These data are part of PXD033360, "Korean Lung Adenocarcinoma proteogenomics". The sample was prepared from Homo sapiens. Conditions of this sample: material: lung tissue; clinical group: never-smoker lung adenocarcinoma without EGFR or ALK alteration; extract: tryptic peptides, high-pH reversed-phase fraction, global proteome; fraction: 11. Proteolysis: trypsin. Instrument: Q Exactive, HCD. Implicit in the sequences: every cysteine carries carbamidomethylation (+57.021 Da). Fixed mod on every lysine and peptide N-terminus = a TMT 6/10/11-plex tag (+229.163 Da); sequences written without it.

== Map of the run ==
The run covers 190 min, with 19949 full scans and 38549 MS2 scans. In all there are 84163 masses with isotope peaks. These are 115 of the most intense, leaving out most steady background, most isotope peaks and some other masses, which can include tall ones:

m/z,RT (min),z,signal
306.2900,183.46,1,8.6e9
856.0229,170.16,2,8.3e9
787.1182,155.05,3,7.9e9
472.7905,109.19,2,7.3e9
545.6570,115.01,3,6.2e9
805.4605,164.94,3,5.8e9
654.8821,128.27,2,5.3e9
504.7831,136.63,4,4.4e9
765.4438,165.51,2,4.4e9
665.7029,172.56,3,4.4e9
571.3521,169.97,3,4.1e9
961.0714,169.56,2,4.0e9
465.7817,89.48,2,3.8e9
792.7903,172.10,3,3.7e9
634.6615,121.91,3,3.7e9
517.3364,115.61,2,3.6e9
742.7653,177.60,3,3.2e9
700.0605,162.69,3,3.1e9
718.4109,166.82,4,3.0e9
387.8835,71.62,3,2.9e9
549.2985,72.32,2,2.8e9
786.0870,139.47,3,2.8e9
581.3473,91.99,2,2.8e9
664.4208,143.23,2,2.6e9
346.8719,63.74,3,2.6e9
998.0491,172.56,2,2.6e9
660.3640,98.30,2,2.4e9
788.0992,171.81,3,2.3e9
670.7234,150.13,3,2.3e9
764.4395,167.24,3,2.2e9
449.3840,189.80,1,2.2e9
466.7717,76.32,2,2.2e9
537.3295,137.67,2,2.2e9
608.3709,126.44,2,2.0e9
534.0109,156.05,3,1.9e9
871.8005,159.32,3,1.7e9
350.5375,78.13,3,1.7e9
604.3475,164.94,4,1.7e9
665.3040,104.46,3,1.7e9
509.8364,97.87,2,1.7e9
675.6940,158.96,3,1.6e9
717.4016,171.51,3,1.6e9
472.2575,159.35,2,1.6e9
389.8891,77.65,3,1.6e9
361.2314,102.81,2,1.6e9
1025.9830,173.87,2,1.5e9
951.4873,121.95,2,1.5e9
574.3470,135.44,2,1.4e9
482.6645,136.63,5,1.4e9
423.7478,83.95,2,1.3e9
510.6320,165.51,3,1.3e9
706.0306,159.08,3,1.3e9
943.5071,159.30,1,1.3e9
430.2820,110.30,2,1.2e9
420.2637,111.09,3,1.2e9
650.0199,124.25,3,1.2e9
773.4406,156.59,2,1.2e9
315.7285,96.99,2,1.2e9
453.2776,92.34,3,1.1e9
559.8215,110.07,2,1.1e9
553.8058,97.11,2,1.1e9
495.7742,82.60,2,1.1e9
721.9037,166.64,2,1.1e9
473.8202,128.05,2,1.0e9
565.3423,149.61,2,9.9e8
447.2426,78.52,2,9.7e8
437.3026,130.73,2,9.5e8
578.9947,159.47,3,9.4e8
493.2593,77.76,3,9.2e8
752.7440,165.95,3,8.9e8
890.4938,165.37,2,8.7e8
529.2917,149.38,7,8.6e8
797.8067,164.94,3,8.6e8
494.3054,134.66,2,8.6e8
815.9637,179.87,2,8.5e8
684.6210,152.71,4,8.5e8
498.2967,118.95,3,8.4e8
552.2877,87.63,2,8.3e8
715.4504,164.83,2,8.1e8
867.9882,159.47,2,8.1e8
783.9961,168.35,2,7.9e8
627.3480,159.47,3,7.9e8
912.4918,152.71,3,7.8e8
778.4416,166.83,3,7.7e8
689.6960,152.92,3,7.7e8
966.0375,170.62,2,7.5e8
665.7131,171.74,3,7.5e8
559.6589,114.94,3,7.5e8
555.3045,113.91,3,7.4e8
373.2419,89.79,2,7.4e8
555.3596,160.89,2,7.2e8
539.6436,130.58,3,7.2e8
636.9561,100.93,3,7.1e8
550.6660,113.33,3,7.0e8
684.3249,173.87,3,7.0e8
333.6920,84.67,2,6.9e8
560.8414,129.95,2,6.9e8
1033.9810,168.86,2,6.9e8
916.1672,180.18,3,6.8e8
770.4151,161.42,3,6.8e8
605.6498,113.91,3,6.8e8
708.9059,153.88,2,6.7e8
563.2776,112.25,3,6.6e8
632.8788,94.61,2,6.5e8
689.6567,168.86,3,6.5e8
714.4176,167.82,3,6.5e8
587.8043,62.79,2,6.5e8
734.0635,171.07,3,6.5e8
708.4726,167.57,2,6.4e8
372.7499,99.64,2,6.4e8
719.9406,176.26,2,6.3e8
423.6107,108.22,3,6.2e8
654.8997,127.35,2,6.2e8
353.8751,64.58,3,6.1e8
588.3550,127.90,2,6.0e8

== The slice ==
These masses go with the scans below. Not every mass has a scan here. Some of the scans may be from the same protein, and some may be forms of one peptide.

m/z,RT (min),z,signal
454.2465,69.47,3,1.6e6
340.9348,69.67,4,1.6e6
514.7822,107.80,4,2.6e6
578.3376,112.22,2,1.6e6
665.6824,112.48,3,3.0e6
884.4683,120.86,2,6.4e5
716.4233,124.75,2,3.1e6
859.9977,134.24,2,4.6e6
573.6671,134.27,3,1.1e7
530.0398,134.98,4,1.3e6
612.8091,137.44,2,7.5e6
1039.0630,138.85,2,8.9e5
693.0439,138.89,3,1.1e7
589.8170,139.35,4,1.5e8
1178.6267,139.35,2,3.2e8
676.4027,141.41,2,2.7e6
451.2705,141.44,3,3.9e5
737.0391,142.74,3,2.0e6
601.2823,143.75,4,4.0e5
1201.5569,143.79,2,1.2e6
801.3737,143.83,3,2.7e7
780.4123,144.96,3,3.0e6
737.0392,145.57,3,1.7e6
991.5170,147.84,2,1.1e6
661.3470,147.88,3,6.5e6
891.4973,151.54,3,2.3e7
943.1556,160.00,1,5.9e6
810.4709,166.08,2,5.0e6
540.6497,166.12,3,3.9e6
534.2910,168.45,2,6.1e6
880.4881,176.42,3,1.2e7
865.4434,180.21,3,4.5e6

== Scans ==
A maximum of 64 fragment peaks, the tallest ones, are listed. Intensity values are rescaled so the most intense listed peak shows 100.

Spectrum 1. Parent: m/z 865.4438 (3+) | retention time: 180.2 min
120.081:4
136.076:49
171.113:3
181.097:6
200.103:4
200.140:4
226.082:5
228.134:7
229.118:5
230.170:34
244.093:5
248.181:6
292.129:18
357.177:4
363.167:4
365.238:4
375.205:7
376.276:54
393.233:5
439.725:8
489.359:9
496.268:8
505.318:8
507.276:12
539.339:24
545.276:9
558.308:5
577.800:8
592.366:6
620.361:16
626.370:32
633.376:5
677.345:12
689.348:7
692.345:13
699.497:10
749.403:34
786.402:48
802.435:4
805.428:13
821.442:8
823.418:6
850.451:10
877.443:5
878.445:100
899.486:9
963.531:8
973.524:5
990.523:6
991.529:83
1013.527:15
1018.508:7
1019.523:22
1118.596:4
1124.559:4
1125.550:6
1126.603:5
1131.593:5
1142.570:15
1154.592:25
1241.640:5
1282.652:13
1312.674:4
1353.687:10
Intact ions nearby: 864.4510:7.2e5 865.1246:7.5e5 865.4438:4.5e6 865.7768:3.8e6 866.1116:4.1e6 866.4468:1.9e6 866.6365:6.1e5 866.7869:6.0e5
Best candidate: YNLEELYQAVENLCSYK (prob. 99%)
Peak assignments: imm Y 136.08, internal-AV 171.11, internal-QA 200.10, internal-NL-28 200.14, internal-EN-18 226.08, internal-NL 228.13, internal-VE 229.12, cleaved tag 230.17, internal-EN 244.09, internal-YQ 292.13, internal-NLE 357.18, internal-YQA 363.17, a1 365.24, y1 376.28, b1 393.23, b2 507.28, y2 539.34, a3 592.37, b3 620.36, y3 626.37, b4 749.40, y4 786.40, a5 850.45, b5 878.45, y5 899.49, a6 963.53, b6-18 973.52, b6 991.53, y6 1013.53, y7-18 1124.56, y7-17 1125.55, a7 1126.60, y7 1142.57, b7 1154.59, y8 1241.64, b8 1282.65, y9 1312.67, b9 1353.69

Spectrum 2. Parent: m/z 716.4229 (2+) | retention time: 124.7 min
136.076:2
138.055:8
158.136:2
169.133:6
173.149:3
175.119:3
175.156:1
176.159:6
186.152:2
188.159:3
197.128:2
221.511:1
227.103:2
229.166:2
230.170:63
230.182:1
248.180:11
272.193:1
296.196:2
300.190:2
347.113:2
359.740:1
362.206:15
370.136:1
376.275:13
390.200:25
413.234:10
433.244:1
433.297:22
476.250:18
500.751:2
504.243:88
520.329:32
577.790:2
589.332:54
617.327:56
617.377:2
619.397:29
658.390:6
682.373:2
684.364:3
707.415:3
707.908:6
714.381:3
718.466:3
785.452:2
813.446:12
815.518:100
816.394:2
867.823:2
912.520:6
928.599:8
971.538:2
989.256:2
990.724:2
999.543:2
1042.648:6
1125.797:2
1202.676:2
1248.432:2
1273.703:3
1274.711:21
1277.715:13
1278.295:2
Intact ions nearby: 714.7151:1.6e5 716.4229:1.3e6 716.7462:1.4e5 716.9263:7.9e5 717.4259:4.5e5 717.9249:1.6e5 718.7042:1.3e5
Best candidate: CNIPVVSGK (prob. 99%)
Peak assignments: internal-PV-28 169.13, internal-PV 197.13, cleaved tag 230.17, internal-PVV 296.20, y5(2+) 359.74, a1 362.21, y1 376.28, b1 390.20, y2 433.30, a2 476.25, b2 504.24, y3 520.33, a3 589.33, b3 617.33, y4 619.40, p-18(2+) 707.42, p-17(2+) 707.91, b4 714.38, y5 718.47, a5 785.45, b5 813.45, y6 815.52, b6 912.52, y7 928.60, b7 999.54, y8 1042.65

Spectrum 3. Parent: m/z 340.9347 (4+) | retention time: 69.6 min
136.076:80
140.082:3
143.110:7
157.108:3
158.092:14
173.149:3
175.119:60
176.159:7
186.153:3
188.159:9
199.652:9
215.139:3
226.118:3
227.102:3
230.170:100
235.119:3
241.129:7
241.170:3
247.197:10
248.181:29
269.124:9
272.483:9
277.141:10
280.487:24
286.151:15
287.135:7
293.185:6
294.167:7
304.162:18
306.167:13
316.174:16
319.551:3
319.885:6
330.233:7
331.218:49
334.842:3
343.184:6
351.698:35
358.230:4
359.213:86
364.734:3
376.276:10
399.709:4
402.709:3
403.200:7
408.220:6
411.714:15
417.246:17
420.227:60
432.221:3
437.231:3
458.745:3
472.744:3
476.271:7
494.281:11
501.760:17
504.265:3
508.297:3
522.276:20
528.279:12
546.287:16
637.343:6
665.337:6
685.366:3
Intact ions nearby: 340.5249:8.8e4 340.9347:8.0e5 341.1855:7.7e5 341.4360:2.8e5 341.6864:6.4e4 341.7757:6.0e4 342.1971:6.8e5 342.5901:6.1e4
Best candidate: EYHRELER (prob. 99%)
Peak assignments: imm Y 136.08, y1-18 157.11, y1-17 158.09, y1 175.12, cleaved tag 230.17, b4(3+) 272.48, y6(3+) 280.49, y2-18 286.15, y2-17 287.14, internal-HR 294.17, y2 304.16, a1 331.22, y7(3+) 334.84, y5-17(2+) 343.18, y5(2+) 351.70, b1 359.21, b4-17(2+) 399.71, b4(2+) 408.22, y6-17(2+) 411.71, y3 417.25, y6(2+) 420.23, b5(2+) 472.74, a2 494.28, y7(2+) 501.76, b2-18 504.27, b2 522.28, y4-18 528.28, y4 546.29, y5-17 685.37

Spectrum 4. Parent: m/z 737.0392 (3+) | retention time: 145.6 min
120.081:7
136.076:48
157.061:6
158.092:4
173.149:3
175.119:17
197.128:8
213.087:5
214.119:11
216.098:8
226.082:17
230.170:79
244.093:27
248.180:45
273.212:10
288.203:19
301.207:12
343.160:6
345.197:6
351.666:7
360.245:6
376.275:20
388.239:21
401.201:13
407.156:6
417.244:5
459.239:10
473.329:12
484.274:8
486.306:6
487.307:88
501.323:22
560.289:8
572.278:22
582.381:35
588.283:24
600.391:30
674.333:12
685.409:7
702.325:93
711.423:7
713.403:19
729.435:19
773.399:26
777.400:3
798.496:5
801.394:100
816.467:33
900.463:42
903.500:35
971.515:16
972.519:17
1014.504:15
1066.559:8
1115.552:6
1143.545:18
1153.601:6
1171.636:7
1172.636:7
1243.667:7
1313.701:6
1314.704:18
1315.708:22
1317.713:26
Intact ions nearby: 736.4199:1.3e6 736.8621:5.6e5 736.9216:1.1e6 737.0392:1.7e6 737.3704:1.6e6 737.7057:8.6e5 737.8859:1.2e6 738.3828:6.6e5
Best candidate: DNENVVNEYSSELE(-h2o)K (prob. 90%)
Peak assignments: imm Y 136.08, internal-NV 214.12, internal-NE-28 216.10, internal-NE-18 226.08, cleaved tag 230.17, internal-NE 244.09, internal-ENV 343.16, b1 345.20, y1 376.28, internal-NEY 407.16, b2 459.24, y2 487.31, a3 560.29, y3-18 582.38, b3 588.28, y3 600.39, a4 674.33, b4 702.33, y4-18 711.42, y4 729.44, a5 773.40, b5 801.39, y5 816.47, b6 900.46, y6 903.50, b7 1014.50, y7 1066.56, a8 1115.55, b8 1143.55

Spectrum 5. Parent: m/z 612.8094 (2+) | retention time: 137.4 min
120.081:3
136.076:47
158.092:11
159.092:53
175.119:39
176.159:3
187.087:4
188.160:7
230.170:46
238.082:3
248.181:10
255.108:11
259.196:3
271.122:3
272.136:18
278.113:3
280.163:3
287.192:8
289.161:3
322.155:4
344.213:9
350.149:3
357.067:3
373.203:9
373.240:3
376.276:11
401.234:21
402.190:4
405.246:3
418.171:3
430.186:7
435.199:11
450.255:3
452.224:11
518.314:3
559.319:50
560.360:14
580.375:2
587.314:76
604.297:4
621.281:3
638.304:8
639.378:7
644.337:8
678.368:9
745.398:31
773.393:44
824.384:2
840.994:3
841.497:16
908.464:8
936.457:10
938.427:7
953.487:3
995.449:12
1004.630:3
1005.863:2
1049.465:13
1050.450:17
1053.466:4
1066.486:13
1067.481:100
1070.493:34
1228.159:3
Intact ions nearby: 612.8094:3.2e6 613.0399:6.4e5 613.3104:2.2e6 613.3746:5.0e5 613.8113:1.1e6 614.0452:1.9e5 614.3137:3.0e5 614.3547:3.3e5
Best candidate: GGGWWYNR (prob. 99%)
Peak assignments: imm Y 136.08, y1-17 158.09, imm W 159.09, y1 175.12, cleaved tag 230.17, a1 259.20, y2-17 272.14, internal-YN 278.11, b1 287.19, y2 289.16, internal-WY-28 322.16, b2 344.21, internal-WY 350.15, a3 373.24, b3 401.23, internal-GWW 430.19, y3-17 435.20, y3 452.22, a4 559.32, b4 587.31, p-17(2+) 604.30, y4-17 621.28, y4 638.30, a5 745.40, b5 773.39, y5 824.38, a6 908.46, b6 936.46, y7 938.43

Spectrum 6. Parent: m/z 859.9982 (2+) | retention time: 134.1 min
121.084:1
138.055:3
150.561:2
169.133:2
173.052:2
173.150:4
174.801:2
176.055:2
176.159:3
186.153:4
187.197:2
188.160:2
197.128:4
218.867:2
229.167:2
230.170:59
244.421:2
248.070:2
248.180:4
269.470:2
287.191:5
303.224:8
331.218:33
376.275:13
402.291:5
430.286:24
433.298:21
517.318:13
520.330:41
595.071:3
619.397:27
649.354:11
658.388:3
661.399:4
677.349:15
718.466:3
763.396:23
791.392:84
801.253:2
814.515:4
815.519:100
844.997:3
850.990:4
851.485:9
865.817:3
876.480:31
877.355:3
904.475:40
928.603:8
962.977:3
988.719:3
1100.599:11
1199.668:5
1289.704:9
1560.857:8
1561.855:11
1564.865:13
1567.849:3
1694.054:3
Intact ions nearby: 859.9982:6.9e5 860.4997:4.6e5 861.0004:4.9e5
Compared with scan 2, this peptide measures about 287.15 Da heavier. The peaks in common include that scan's y1, y2, y3, y4, y5, y6 and y7. Shifted by that mass: that scan's b1 to 677.35 (b4 here), b2 to 791.39 (b5 here), b3 to 904.48 (b6 here), b5 to 1100.60 (b8 here), b6 to 1199.67 (b9 here).
Best candidate: TVSCNIPVVSGK (prob. 99%)
Peak assignments: internal-PV-28 169.13, internal-PV 197.13, cleaved tag 230.17, internal-SC 248.07, a1 303.22, b1 331.22, y1 376.28, a2 402.29, b2 430.29, y2 433.30, b3 517.32, y3 520.33, y4 619.40, a4 649.35, b4 677.35, y5 718.47, a5 763.40, b5 791.39, y6 815.52, p-18(2+) 850.99, p-17(2+) 851.49, a6 876.48, b6 904.48, y7 928.60, b8 1100.60, b9 1199.67, y10 1289.70

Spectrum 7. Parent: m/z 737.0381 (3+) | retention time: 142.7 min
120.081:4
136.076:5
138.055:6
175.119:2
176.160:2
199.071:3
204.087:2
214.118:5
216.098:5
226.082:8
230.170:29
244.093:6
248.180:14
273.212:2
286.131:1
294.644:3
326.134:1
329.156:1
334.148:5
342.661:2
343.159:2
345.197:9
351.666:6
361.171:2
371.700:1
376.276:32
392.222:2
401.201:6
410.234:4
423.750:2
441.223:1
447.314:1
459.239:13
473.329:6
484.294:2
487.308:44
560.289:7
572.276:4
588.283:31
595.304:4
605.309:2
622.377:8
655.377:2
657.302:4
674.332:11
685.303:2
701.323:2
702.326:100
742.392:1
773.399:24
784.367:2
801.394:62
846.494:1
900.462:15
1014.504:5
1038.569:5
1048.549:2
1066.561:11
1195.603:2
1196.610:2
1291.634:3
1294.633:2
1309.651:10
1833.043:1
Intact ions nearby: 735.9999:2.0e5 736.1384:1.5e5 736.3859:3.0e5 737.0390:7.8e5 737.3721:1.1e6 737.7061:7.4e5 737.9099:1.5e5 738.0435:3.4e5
Same precursor as scan 4, but 3 min earlier. The peaks in common include that scan's b3, b4, b5, b6, b7, y1, y2 and y7.
Best candidate: DNENVVNEYSSELE(-h2o)K (prob. 85%); or other (prob. 15%)
Peak assignments: imm Y 136.08, internal-NV 214.12, internal-NE-28 216.10, internal-NE-18 226.08, cleaved tag 230.17, internal-NE 244.09, internal-ENV 343.16, b1 345.20, y1 376.28, b2 459.24, y2 487.31, a3 560.29, b3 588.28, a4 674.33, b4-17 685.30, b4 702.33, a5 773.40, b5-17 784.37, b5 801.39, b6 900.46, b7 1014.50, y7-18 1048.55, y7 1066.56, y8 1195.60, y8 M+1 1196.61, y9-18 1291.63, y9 1309.65

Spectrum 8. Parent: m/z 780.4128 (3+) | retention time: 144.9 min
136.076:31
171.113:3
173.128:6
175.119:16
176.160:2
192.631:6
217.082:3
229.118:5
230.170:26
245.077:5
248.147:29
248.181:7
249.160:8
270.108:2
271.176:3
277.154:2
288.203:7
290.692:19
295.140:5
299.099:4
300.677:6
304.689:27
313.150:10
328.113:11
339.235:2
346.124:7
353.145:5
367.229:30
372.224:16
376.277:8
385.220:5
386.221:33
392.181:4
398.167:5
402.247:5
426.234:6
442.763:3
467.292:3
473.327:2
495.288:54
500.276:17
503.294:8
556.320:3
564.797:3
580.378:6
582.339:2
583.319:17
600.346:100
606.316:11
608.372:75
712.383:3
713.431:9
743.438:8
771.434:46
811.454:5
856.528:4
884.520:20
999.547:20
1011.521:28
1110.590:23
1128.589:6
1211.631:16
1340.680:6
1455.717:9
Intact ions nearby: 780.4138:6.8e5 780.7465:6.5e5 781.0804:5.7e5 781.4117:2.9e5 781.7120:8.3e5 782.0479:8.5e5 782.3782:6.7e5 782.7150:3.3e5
Best candidate: HQLYIDETVN(-nh3)SNIPTNLR (prob. 35%); or HQLYIDETVNSN(-nh3)IPTNLR (prob. 35%); or other (prob. 30%)
Peak assignments under the best match: imm Y 136.08, y1 175.12, internal-DE-28 217.08, internal-ID 229.12, cleaved tag 230.17, internal-DE 245.08, b2(2+) 248.15, internal-LY-28 249.16, y2-17 271.18, internal-LY 277.15, y2 288.20, internal-PTN-18 295.14, internal-N(-nh3)SN 299.10, y5(2+) 300.68, b3(2+) 304.69, internal-PTN 313.15, internal-DET-18 328.11, a1 339.24, internal-DET 346.12, b1 367.23, y3-17 385.22, b4(2+) 386.22, internal-YID 392.18, internal-VN(-nh3)SN 398.17, y3 402.25, internal-NIPT 426.23, b5(2+) 442.76, a2 467.29, b2 495.29, b6(2+) 500.28, y4 503.29, b7(2+) 564.80, a3 580.38, y5-18 582.34, y5-17 583.32, y5 600.35, y11(2+) 606.32, b3 608.37, y6 713.43, a4 743.44, b4 771.43, a5 856.53, b5 884.52, b6 999.55, y9 1011.52, y10 1110.59, b7 1128.59, y11 1211.63, y12 1340.68, y13 1455.72

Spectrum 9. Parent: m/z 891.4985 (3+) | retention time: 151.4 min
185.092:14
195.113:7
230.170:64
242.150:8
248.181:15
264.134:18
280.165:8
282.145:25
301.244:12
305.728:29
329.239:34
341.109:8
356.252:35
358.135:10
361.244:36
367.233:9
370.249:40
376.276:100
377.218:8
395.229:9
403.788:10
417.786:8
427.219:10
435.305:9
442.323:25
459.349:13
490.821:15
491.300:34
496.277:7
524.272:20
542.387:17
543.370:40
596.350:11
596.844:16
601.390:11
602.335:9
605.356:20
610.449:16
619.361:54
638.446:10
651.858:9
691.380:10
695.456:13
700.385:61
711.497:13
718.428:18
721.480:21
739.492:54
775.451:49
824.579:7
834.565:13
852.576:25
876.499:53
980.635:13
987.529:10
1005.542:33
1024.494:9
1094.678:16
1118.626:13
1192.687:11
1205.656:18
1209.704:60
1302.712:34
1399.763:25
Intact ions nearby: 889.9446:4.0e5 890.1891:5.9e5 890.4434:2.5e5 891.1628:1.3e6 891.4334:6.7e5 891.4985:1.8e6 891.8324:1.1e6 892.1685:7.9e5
Best candidate: VLM(ox)LTLQNDPPSLETGVQDK (prob. 90%)
Peak assignments: internal-PS 185.09, internal-PP 195.11, cleaved tag 230.17, internal-LQ 242.15, internal-PPS-18 264.13, internal-PPS 282.15, a1 301.24, b1 329.24, internal-QND 358.14, y1 376.28, internal-PPSL 395.23, internal-PSLE 427.22, b2 442.32, y2 491.30, internal-PPSLE 524.27, y3-17 602.34, y3 619.36, b4-64 638.45, y10(2+) 651.86, y11-18(2+) 691.38, y11(2+) 700.39, y4 718.43, b5-64 739.49, y5 775.45, b6-64 852.58, y6 876.50, b7-64 980.64, y7-18 987.53, y7 1005.54, b8-64 1094.68, y8 1118.63, y9 1205.66, b9-64 1209.70, y10 1302.71, y11 1399.76

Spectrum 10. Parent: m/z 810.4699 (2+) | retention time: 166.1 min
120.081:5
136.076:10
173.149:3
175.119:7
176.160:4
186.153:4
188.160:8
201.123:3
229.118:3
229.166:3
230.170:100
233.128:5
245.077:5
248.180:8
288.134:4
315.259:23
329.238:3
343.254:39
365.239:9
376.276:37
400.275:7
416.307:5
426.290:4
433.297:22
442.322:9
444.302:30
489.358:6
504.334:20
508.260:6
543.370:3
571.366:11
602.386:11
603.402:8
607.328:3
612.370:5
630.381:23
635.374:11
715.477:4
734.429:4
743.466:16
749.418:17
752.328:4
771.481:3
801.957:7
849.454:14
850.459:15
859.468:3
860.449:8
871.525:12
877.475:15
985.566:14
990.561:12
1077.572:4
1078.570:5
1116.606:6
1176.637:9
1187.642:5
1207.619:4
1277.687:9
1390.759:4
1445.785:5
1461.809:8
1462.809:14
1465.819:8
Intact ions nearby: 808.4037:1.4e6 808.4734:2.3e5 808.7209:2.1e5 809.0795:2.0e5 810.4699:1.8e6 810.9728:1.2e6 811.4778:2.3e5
Best candidate: LTWLQNMAGK (prob. 99%)
Peak assignments: cleaved tag 230.17, internal-TW 288.13, a1 315.26, b1 343.25, y1 376.28, a2 416.31, b2-18 426.29, y2 433.30, b2 444.30, y3 504.33, a3 602.39, b3-18 612.37, b3 630.38, y4 635.37, b4 743.47, y5 749.42, p-17(2+) 801.96, y6-17 860.45, b5 871.53, y6 877.48, b6 985.57, y7 990.56, b7 1116.61, y8 1176.64, b8 1187.64, y9 1277.69

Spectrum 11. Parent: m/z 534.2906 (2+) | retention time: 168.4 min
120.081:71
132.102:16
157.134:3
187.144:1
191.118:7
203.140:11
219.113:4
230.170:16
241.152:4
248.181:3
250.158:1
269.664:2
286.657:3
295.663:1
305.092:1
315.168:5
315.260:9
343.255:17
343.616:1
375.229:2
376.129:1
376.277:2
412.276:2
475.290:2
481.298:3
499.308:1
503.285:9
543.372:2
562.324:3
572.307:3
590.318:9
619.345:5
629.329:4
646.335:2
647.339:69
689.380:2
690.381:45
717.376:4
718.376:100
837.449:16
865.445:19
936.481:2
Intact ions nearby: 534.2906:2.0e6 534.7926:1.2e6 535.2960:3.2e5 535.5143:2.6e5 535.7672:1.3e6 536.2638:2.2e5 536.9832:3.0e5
Best candidate: ICSGAFAL (prob. 99%)
Peak assignments: imm F 120.08, y1 132.10, internal-AF-28 191.12, y2 203.14, internal-AF 219.11, cleaved tag 230.17, internal-CSG 305.09, a1 315.26, b1 343.26, internal-CSGA 376.13, a2 475.29, b2 503.29, a3 562.32, b3-18 572.31, b3 590.32, a4 619.35, b4-18 629.33, b4 647.34, a5 690.38, b5 718.38, a6 837.45, b6 865.45, b7 936.48

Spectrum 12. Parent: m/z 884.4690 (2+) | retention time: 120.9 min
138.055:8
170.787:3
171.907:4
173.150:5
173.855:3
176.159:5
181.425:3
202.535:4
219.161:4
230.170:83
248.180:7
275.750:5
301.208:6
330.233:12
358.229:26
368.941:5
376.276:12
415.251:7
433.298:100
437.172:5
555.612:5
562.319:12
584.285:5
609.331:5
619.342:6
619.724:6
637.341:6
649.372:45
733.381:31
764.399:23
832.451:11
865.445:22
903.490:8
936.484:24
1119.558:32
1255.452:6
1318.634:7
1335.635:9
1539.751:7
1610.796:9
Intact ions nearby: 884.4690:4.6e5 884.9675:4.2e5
Best candidate: QGFGNVATN(deam)TDGK (prob. 99%)
Peak assignments: cleaved tag 230.17, a1 330.23, b1 358.23, y1 376.28, b2 415.25, y2 433.30, b3 562.32, b4 619.34, y4 649.37, b5 733.38, y5 764.40, b6 832.45, y6 865.45, b7 903.49, y7 936.48, b9 1119.56, b11 1335.64

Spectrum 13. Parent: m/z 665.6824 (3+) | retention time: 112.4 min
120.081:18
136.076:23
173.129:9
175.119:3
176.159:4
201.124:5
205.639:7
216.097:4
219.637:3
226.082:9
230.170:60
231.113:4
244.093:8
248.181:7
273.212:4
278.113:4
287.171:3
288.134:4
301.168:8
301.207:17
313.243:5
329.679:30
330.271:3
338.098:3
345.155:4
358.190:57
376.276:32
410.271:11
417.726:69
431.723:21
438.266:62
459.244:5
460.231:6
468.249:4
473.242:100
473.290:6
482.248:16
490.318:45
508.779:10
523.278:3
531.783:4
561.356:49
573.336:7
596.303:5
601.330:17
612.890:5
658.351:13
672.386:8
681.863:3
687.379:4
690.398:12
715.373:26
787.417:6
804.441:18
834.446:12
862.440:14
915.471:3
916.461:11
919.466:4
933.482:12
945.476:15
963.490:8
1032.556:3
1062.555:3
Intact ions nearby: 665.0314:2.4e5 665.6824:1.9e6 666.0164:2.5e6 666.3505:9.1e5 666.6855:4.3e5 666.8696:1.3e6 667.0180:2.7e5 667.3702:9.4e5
Best candidate: AHYGGFTVQ(deam)NEANK (prob. 99%)
Peak assignments: imm F 120.08, imm Y 136.08, internal-TV-28 173.13, internal-TV 201.12, internal-Q(deam)N-28 216.10, b2(2+) 219.64, cleaved tag 230.17, internal-Q(deam)N 244.09, a1 273.21, internal-YGG 278.11, b3(2+) 301.17, b1 301.21, b4(2+) 329.68, b5(2+) 358.19, y1 376.28, a2 410.27, b6(2+) 431.72, b2 438.27, b7-18(2+) 473.24, y2-17 473.29, b7(2+) 482.25, y2 490.32, b8(2+) 531.78, y3 561.36, a3 573.34, b9(2+) 596.30, b3 601.33, b4 658.35, y4-18 672.39, a5 687.38, y4 690.40, b5 715.37, y5-17 787.42, y5 804.44, a6 834.45, b6 862.44, y6-18 915.47, y6-17 916.46, y6 933.48, b7-18 945.48, b7 963.49, y7 1032.56, b8 1062.56

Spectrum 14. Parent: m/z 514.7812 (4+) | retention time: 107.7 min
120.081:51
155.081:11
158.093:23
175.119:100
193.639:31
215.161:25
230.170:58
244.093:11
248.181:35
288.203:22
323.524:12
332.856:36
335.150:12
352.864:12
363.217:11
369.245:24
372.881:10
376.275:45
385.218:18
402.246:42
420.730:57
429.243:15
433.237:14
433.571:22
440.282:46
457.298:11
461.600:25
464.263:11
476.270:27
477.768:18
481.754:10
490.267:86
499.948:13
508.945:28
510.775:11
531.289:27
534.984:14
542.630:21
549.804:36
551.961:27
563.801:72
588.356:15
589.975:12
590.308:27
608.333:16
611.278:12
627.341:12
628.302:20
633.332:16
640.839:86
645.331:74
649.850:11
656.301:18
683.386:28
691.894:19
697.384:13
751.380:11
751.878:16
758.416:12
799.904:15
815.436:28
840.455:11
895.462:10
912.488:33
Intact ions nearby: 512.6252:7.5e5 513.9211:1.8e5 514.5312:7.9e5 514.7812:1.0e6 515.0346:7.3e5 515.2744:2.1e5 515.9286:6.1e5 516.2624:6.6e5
Best candidate: RAPGNDRFPGLNENLR selected as M+1 (prob. 99%)
Peak assignments: imm F 120.08, internal-PG 155.08, y1-17 158.09, y1 175.12, b1(2+) 193.64, cleaved tag 230.17, internal-NE 244.09, y2 288.20, b7(3+) 332.86, b5(2+) 363.22, y3-17 385.22, y3 402.25, b6(2+) 420.73, b10(3+) 433.24, b10(3+) M+1 433.57, b2-17 440.28, b7-17(2+) 490.27, b12(3+) 508.95, y4 531.29, b13(3+) 551.96, b8-17(2+) 563.80, b14(3+) 589.98, b14(3+) M+1 590.31, y10(2+) 608.33, y5-17 628.30, b10-17(2+) 640.84, y5 645.33, b11-17(2+) 697.38, y13(2+) 751.38, y13(2+) M+1 751.88, y6 758.42, y14(2+) 799.90, y7 815.44, b6 840.46, y8-17 895.46, y8 912.49

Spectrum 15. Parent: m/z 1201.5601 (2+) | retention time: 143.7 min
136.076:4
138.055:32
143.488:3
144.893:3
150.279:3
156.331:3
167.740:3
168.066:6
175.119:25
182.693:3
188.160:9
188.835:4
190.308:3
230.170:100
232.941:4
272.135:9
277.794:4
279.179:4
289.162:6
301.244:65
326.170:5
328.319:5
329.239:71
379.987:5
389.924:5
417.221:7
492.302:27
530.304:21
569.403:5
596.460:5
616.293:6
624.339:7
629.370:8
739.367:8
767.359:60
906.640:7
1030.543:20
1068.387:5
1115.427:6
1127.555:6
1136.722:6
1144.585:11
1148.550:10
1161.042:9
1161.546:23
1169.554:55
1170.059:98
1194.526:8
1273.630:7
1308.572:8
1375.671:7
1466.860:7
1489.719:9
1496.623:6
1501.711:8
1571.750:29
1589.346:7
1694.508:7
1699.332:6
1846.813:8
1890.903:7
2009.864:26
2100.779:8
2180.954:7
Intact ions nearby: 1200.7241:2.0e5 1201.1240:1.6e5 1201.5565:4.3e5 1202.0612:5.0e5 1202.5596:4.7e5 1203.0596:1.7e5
Best candidate: VYCDM(ox)NTENGGWTVIQNR (prob. 99%)
Peak assignments: imm Y 136.08, y1 175.12, cleaved tag 230.17, y2-17 272.14, y2 289.16, a1 301.24, b1 329.24, y3 417.22, b2 492.30, y4 530.30, a3 624.34, y5 629.37, a4 739.37, b4 767.36, y9 1030.54, y10-17 1127.56, y10 1144.59, p-64(2+) 1169.55, p-64(2+) M+1 1170.06, b8-64 1194.53, y11 1273.63, b9-64 1308.57, y14-64 1571.75, y16-64 1846.81, y17-64 2009.86

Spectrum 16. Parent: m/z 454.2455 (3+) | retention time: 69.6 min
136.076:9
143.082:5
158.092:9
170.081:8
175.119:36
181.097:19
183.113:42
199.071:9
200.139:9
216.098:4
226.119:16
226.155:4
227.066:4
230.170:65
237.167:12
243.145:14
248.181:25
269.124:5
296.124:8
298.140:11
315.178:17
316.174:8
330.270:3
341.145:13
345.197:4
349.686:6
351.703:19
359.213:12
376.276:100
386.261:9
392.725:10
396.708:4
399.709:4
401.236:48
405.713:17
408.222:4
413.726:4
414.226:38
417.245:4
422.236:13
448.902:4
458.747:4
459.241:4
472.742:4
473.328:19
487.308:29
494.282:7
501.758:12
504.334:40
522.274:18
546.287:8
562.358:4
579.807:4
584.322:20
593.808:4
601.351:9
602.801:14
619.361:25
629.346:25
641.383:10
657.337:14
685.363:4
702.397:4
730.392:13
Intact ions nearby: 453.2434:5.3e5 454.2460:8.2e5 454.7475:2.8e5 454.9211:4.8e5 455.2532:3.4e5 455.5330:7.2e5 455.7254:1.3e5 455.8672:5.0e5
Same neutral mass as scan 3, at another charge and at about the same time. The peaks in common include that scan's b2, b4(2+), b5(2+), y1, y3, y4, y5(2+) and y7(2+).
Best candidate: EYHRELER (prob. 98%)
Peak assignments: imm Y 136.08, y1-17 158.09, y1 175.12, cleaved tag 230.17, y5(2+) 351.70, b1 359.21, b4-17(2+) 399.71, b4(2+) 408.22, y3 417.25, b5(2+) 472.74, a2 494.28, y7(2+) 501.76, b2 522.27, y4 546.29, b7(2+) 593.81, y5-17 685.36, y5 702.40

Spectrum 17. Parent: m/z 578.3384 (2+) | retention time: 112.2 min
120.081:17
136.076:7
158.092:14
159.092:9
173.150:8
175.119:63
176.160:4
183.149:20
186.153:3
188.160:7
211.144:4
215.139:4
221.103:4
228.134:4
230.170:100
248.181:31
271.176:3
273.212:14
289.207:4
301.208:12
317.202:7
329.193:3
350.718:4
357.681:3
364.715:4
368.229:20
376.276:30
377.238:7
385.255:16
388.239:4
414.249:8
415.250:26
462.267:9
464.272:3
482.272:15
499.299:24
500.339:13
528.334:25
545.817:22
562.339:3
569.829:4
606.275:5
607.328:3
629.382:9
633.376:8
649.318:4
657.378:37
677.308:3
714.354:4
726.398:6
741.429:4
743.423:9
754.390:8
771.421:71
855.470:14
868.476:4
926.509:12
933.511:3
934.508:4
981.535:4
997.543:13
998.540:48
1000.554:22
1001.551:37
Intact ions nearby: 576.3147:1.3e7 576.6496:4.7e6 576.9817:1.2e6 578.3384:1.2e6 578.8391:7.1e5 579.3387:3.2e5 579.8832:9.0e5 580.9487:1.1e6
Best candidate: ANLENPIR (prob. 99%)
Peak assignments: y1-17 158.09, y1 175.12, internal-PI-28 183.15, internal-PI 211.14, internal-NL 228.13, cleaved tag 230.17, y2-17 271.18, a1 273.21, b1 301.21, y3-17 368.23, y3 385.26, b2 415.25, y4-17 482.27, y4 499.30, a3 500.34, b3 528.33, p-17(2+) 569.83, a4 629.38, b4 657.38, y6 741.43, a5 743.42, b5-17 754.39, b5 771.42, y7 855.47, b6 868.48

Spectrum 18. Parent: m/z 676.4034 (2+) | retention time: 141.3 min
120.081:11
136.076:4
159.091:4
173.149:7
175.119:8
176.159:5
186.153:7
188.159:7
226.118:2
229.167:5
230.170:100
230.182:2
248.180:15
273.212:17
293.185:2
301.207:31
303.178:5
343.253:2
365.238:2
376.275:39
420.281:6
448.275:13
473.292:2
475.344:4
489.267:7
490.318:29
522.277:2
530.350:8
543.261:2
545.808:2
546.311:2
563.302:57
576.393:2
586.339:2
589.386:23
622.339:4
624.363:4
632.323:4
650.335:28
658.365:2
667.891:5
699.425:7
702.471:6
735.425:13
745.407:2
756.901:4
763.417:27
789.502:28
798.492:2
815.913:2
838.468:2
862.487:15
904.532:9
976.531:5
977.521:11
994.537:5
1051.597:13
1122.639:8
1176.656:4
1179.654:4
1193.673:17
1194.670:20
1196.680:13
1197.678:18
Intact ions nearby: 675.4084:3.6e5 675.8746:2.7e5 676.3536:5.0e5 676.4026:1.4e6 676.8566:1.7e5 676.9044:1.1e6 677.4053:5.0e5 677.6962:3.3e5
Best candidate: AFDSIVNK (prob. 99%)
Peak assignments: imm F 120.08, cleaved tag 230.17, a1 273.21, b1 301.21, y1 376.28, a2 420.28, b2 448.28, y2-17 473.29, y2 490.32, b3 563.30, y3 589.39, a4 622.34, b4-18 632.32, b4 650.34, p-17(2+) 667.89, y4 702.47, a5 735.43, b5-18 745.41, b5 763.42, y5 789.50, b6 862.49, y6 904.53, b7 976.53, y7 1051.60

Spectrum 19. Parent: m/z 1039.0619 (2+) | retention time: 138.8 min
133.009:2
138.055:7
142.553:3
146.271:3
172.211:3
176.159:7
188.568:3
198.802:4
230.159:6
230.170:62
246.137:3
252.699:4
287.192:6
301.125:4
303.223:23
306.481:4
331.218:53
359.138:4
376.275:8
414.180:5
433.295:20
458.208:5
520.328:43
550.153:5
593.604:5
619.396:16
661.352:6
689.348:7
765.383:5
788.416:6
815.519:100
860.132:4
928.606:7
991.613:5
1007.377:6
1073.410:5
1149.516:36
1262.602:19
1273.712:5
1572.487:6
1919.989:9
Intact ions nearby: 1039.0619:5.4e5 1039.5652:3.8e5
Relative to scan 6, the neutral mass is about 358.13 Da heavier. Shared peaks include scan 6's b1, y1, y2, y3, y4, y6 and y7. Moved by the same mass: scan 6's b2 to 788.42 (b5 here), b5 to 1149.52 (b8 here), b6 to 1262.60 (b9 here).
Best candidate: TPCTVSCNIPVVSGK (prob. 99%)
Peak assignments: cleaved tag 230.17, a1 303.22, b1 331.22, internal-PCT 359.14, y1 376.28, y2 433.30, internal-PCTV 458.21, y3 520.33, y4 619.40, a4 661.35, b4 689.35, b5 788.42, y6 815.52, y7 928.61, b8 1149.52, b9 1262.60

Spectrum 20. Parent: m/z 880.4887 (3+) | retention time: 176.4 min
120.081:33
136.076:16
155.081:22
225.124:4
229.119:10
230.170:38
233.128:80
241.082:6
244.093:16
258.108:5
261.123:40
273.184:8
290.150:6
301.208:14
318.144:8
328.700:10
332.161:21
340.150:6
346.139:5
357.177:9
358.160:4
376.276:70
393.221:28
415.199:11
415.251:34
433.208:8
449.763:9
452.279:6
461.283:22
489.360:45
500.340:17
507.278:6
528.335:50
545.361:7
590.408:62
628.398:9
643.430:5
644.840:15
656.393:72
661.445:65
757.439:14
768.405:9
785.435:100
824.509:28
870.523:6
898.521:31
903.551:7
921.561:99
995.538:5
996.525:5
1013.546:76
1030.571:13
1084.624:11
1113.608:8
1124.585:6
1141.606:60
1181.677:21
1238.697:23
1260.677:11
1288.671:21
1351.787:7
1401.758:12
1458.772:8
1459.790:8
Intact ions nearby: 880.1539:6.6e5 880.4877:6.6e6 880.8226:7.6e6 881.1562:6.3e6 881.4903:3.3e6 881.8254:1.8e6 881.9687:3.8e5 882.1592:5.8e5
Best candidate: ANLQELDQFLGPYPYATLK (prob. 99%)
Peak assignments: imm F 120.08, imm Y 136.08, internal-GP 155.08, internal-LD 229.12, cleaved tag 230.17, internal-PY-28 233.13, internal-DQ 244.09, internal-QE 258.11, internal-PY 261.12, b1 301.21, internal-GPY 318.14, internal-PYA 332.16, internal-ELD-18 340.15, internal-LDQ 357.18, internal-ELD 358.16, y1 376.28, internal-GPYP 415.20, b2 415.25, internal-PYAT 433.21, y6-18(2+) 452.28, y6(2+) 461.28, y2 489.36, a3 500.34, b3 528.34, y3 590.41, a4 628.40, y4-18 643.43, b4 656.39, y4 661.45, a5 757.44, b5-17 768.41, b5 785.44, y5 824.51, a6 870.52, b6 898.52, y6-18 903.55, y6 921.56, b7-18 995.54, b7-17 996.53, b7 1013.55, y7 1084.62, a8 1113.61, b8-17 1124.59, b8 1141.61, y8 1181.68, y9 1238.70, a9 1260.68, b9 1288.67, y10 1351.79, b10 1401.76, b11 1458.77

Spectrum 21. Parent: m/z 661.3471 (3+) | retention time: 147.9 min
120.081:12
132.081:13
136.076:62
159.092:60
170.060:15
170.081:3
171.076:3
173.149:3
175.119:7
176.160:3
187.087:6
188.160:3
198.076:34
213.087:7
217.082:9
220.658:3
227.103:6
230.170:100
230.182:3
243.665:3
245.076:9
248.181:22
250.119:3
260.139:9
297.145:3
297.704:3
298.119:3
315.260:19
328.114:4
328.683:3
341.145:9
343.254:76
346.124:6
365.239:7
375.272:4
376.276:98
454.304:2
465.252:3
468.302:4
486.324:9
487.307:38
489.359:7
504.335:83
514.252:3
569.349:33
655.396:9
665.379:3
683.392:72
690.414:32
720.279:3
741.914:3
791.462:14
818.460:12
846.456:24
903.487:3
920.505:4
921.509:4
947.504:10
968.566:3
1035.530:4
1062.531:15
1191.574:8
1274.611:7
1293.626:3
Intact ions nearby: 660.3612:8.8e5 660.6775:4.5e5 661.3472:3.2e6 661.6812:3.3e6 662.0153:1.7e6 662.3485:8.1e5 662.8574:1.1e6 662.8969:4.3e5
Best candidate: LPENYTDETWQK (prob. 99%)
Peak assignments: imm Y 136.08, imm W 159.09, internal-TD 217.08, internal-PE 227.10, cleaved tag 230.17, internal-DE 245.08, a1 315.26, internal-TDE-18 328.11, internal-PEN 341.15, b1 343.25, internal-TDE 346.12, y1 376.28, y2-18 486.32, y2-17 487.31, y2 504.34, b3 569.35, a4 655.40, b4-18 665.38, b4 683.39, y3 690.41, internal-PENYTD 720.28, y4 791.46, a5 818.46, b5 846.46, y5 920.51, y5 M+1 921.51, b6 947.50, y6 1035.53, b7 1062.53, b8 1191.57, b9-18 1274.61

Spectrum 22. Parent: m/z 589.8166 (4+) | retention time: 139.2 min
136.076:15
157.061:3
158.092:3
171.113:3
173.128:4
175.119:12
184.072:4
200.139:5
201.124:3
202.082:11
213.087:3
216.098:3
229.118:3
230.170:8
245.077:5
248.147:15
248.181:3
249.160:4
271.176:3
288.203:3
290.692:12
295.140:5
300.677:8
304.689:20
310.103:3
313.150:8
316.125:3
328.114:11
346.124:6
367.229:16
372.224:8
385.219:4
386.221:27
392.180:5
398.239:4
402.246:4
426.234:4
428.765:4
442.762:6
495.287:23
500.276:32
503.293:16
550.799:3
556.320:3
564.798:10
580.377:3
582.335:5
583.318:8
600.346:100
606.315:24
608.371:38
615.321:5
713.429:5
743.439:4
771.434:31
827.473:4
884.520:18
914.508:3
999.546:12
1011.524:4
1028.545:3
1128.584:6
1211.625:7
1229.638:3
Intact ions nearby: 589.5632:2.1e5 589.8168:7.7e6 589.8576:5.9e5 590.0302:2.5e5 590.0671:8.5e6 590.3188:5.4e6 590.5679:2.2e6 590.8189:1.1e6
Best candidate: HQLYIDETVNSNIPTNLR (prob. 99%)
Peak assignments: imm Y 136.08, y1-17 158.09, internal-TV-28 173.13, y1 175.12, internal-NS-18 184.07, internal-TV 201.12, internal-NS 202.08, internal-TN 216.10, internal-ID 229.12, cleaved tag 230.17, internal-DE 245.08, b2(2+) 248.15, y2-17 271.18, y2 288.20, internal-PTN-18 295.14, y5(2+) 300.68, b3(2+) 304.69, internal-PTN 313.15, internal-NSN 316.13, internal-DET-18 328.11, internal-DET 346.12, b1 367.23, y3-17 385.22, b4(2+) 386.22, internal-YID 392.18, y3 402.25, internal-NIPT 426.23, b5(2+) 442.76, b2 495.29, b6(2+) 500.28, y4 503.29, b7(2+) 564.80, a3 580.38, y5-18 582.34, y5-17 583.32, y5 600.35, b8-18(2+) 606.32, b3 608.37, b8(2+) 615.32, y6 713.43, a4 743.44, b4 771.43, y7 827.47, b5 884.52, y8 914.51, b6 999.55, y9-17 1011.52, y9 1028.55, b7 1128.58, b8-18 1211.63, b8 1229.64

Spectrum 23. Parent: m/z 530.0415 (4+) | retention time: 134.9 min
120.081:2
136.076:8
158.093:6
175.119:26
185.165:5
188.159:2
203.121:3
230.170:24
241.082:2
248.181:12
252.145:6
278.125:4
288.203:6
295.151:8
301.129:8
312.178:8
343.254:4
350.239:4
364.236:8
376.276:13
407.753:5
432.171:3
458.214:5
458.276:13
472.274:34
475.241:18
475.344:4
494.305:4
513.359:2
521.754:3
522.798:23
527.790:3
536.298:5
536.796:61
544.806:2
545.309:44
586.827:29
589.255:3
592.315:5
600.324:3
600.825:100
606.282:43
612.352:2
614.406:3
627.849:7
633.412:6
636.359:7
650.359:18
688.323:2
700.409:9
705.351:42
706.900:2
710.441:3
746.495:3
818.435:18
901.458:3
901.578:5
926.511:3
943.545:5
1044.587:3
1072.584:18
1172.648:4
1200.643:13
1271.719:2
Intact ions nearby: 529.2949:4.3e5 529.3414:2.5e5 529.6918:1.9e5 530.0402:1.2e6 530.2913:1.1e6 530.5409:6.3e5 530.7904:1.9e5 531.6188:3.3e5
Best candidate: RVLESEEQVLVMYHR (prob. 99%)
Peak assignments: imm Y 136.08, y1-17 158.09, y1 175.12, cleaved tag 230.17, y2-17 295.15, internal-YH 301.13, y2 312.18, b4(2+) 364.24, b5(2+) 407.75, internal-MYH 432.17, y3-17 458.21, b6(2+) 472.27, y3 475.24, b7-18(2+) 527.79, b7(2+) 536.80, y4-17 589.26, b8-17(2+) 592.32, b8(2+) 600.83, y4 606.28, b9(2+) 650.36, y5-17 688.32, y5 705.35, b10(2+) 706.90, b4-17 710.44, y6 818.44, b6-17 926.51, b6 943.55, a7 1044.59, b7 1072.58, a8 1172.65, b8 1200.64

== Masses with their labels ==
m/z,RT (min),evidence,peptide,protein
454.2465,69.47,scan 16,EYHRELER,DOCK6
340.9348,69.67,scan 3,EYHRELER,DOCK6
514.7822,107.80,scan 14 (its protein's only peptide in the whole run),RAPGNDRFPGLNENLR selected as M+1,DOCK8 (rests on one peptide)
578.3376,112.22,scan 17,ANLENPIR,PDHX
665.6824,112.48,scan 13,AHYGGFTVQ(deam)NEANK,FGB
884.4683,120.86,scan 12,QGFGNVATN(deam)TDGK,FGB
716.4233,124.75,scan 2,CNIPVVSGK,FGB
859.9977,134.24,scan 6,TVSCNIPVVSGK,FGB
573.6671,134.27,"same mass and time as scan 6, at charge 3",TVSCNIPVVSGK,FGB
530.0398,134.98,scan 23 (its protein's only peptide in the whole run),RVLESEEQVLVMYHR,CUL2 (rests on one peptide)
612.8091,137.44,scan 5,GGGWWYNR,FGB
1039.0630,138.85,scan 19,TPCTVSCNIPVVSGK,FGB
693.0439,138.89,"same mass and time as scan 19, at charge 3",TPCTVSCNIPVVSGK,FGB
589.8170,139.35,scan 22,HQLYIDETVNSNIPTNLR,FGB
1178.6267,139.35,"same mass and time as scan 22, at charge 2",HQLYIDETVNSNIPTNLR,FGB
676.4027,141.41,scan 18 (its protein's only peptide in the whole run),AFDSIVNK,DOCK8 (rests on one peptide)
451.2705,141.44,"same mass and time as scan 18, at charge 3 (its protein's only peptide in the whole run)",AFDSIVNK,DOCK8 (rests on one peptide)
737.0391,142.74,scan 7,DNENVVNEYSSELE(-h2o)K,FGB
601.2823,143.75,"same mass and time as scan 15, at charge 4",VYCDM(ox)NTENGGWTVIQNR,FGB
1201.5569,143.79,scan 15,VYCDM(ox)NTENGGWTVIQNR,FGB
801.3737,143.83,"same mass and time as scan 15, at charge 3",VYCDM(ox)NTENGGWTVIQNR,FGB
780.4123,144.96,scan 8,HQLYIDETVN(-nh3)SNIPTNLR (only a guess),"FGB, if the peptide is right"
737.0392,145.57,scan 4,DNENVVNEYSSELE(-h2o)K,FGB
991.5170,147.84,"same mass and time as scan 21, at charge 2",LPENYTDETWQK,CUL4B
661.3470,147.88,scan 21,LPENYTDETWQK,CUL4B
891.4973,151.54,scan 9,VLM(ox)LTLQNDPPSLETGVQDK,OXSR1
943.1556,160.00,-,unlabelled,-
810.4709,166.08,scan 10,LTWLQNMAGK,DOCK6 (or a close relative)
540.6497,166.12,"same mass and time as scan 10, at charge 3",LTWLQNMAGK,DOCK6 (or a close relative)
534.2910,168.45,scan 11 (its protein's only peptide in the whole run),ICSGAFAL,SLC27A1 (rests on one peptide)
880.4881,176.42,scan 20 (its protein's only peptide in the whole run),ANLQELDQFLGPYPYATLK,AAR2 (rests on one peptide)
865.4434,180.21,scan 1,YNLEELYQAVENLCSYK,CUL4B

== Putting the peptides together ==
- Scans 1 and 21: 2 peptides of Cullin-4B (CUL4B, Q13620). These scans cover residues 208-219 and 235-251 of its 913 residues.
- Scans 2, 4, 5, 6, 7, 12, 13, 15, 19 and 22: 9 peptides of Fibrinogen beta chain (FGB, P02675). These scans cover residues 164-196, 225-239, 268-285, 301-313, 354-367 and 429-436 of its 491 residues. Scan 8 may belong here too.
- Scans 3, 10 and 16: 2 peptides of Dedicator of cytokinesis protein 6 (DOCK6, Q96HP0). These scans cover residues 1597-1606 and 1998-2005 of its 2047 residues. 1 of the peptides could also come from a close relative.
- Scans 14 and 18: 2 peptides of Dedicator of cytokinesis protein 8 (DOCK8, Q8NF50). These scans cover residues 1382-1397 and 1778-1785 of its 2099 residues.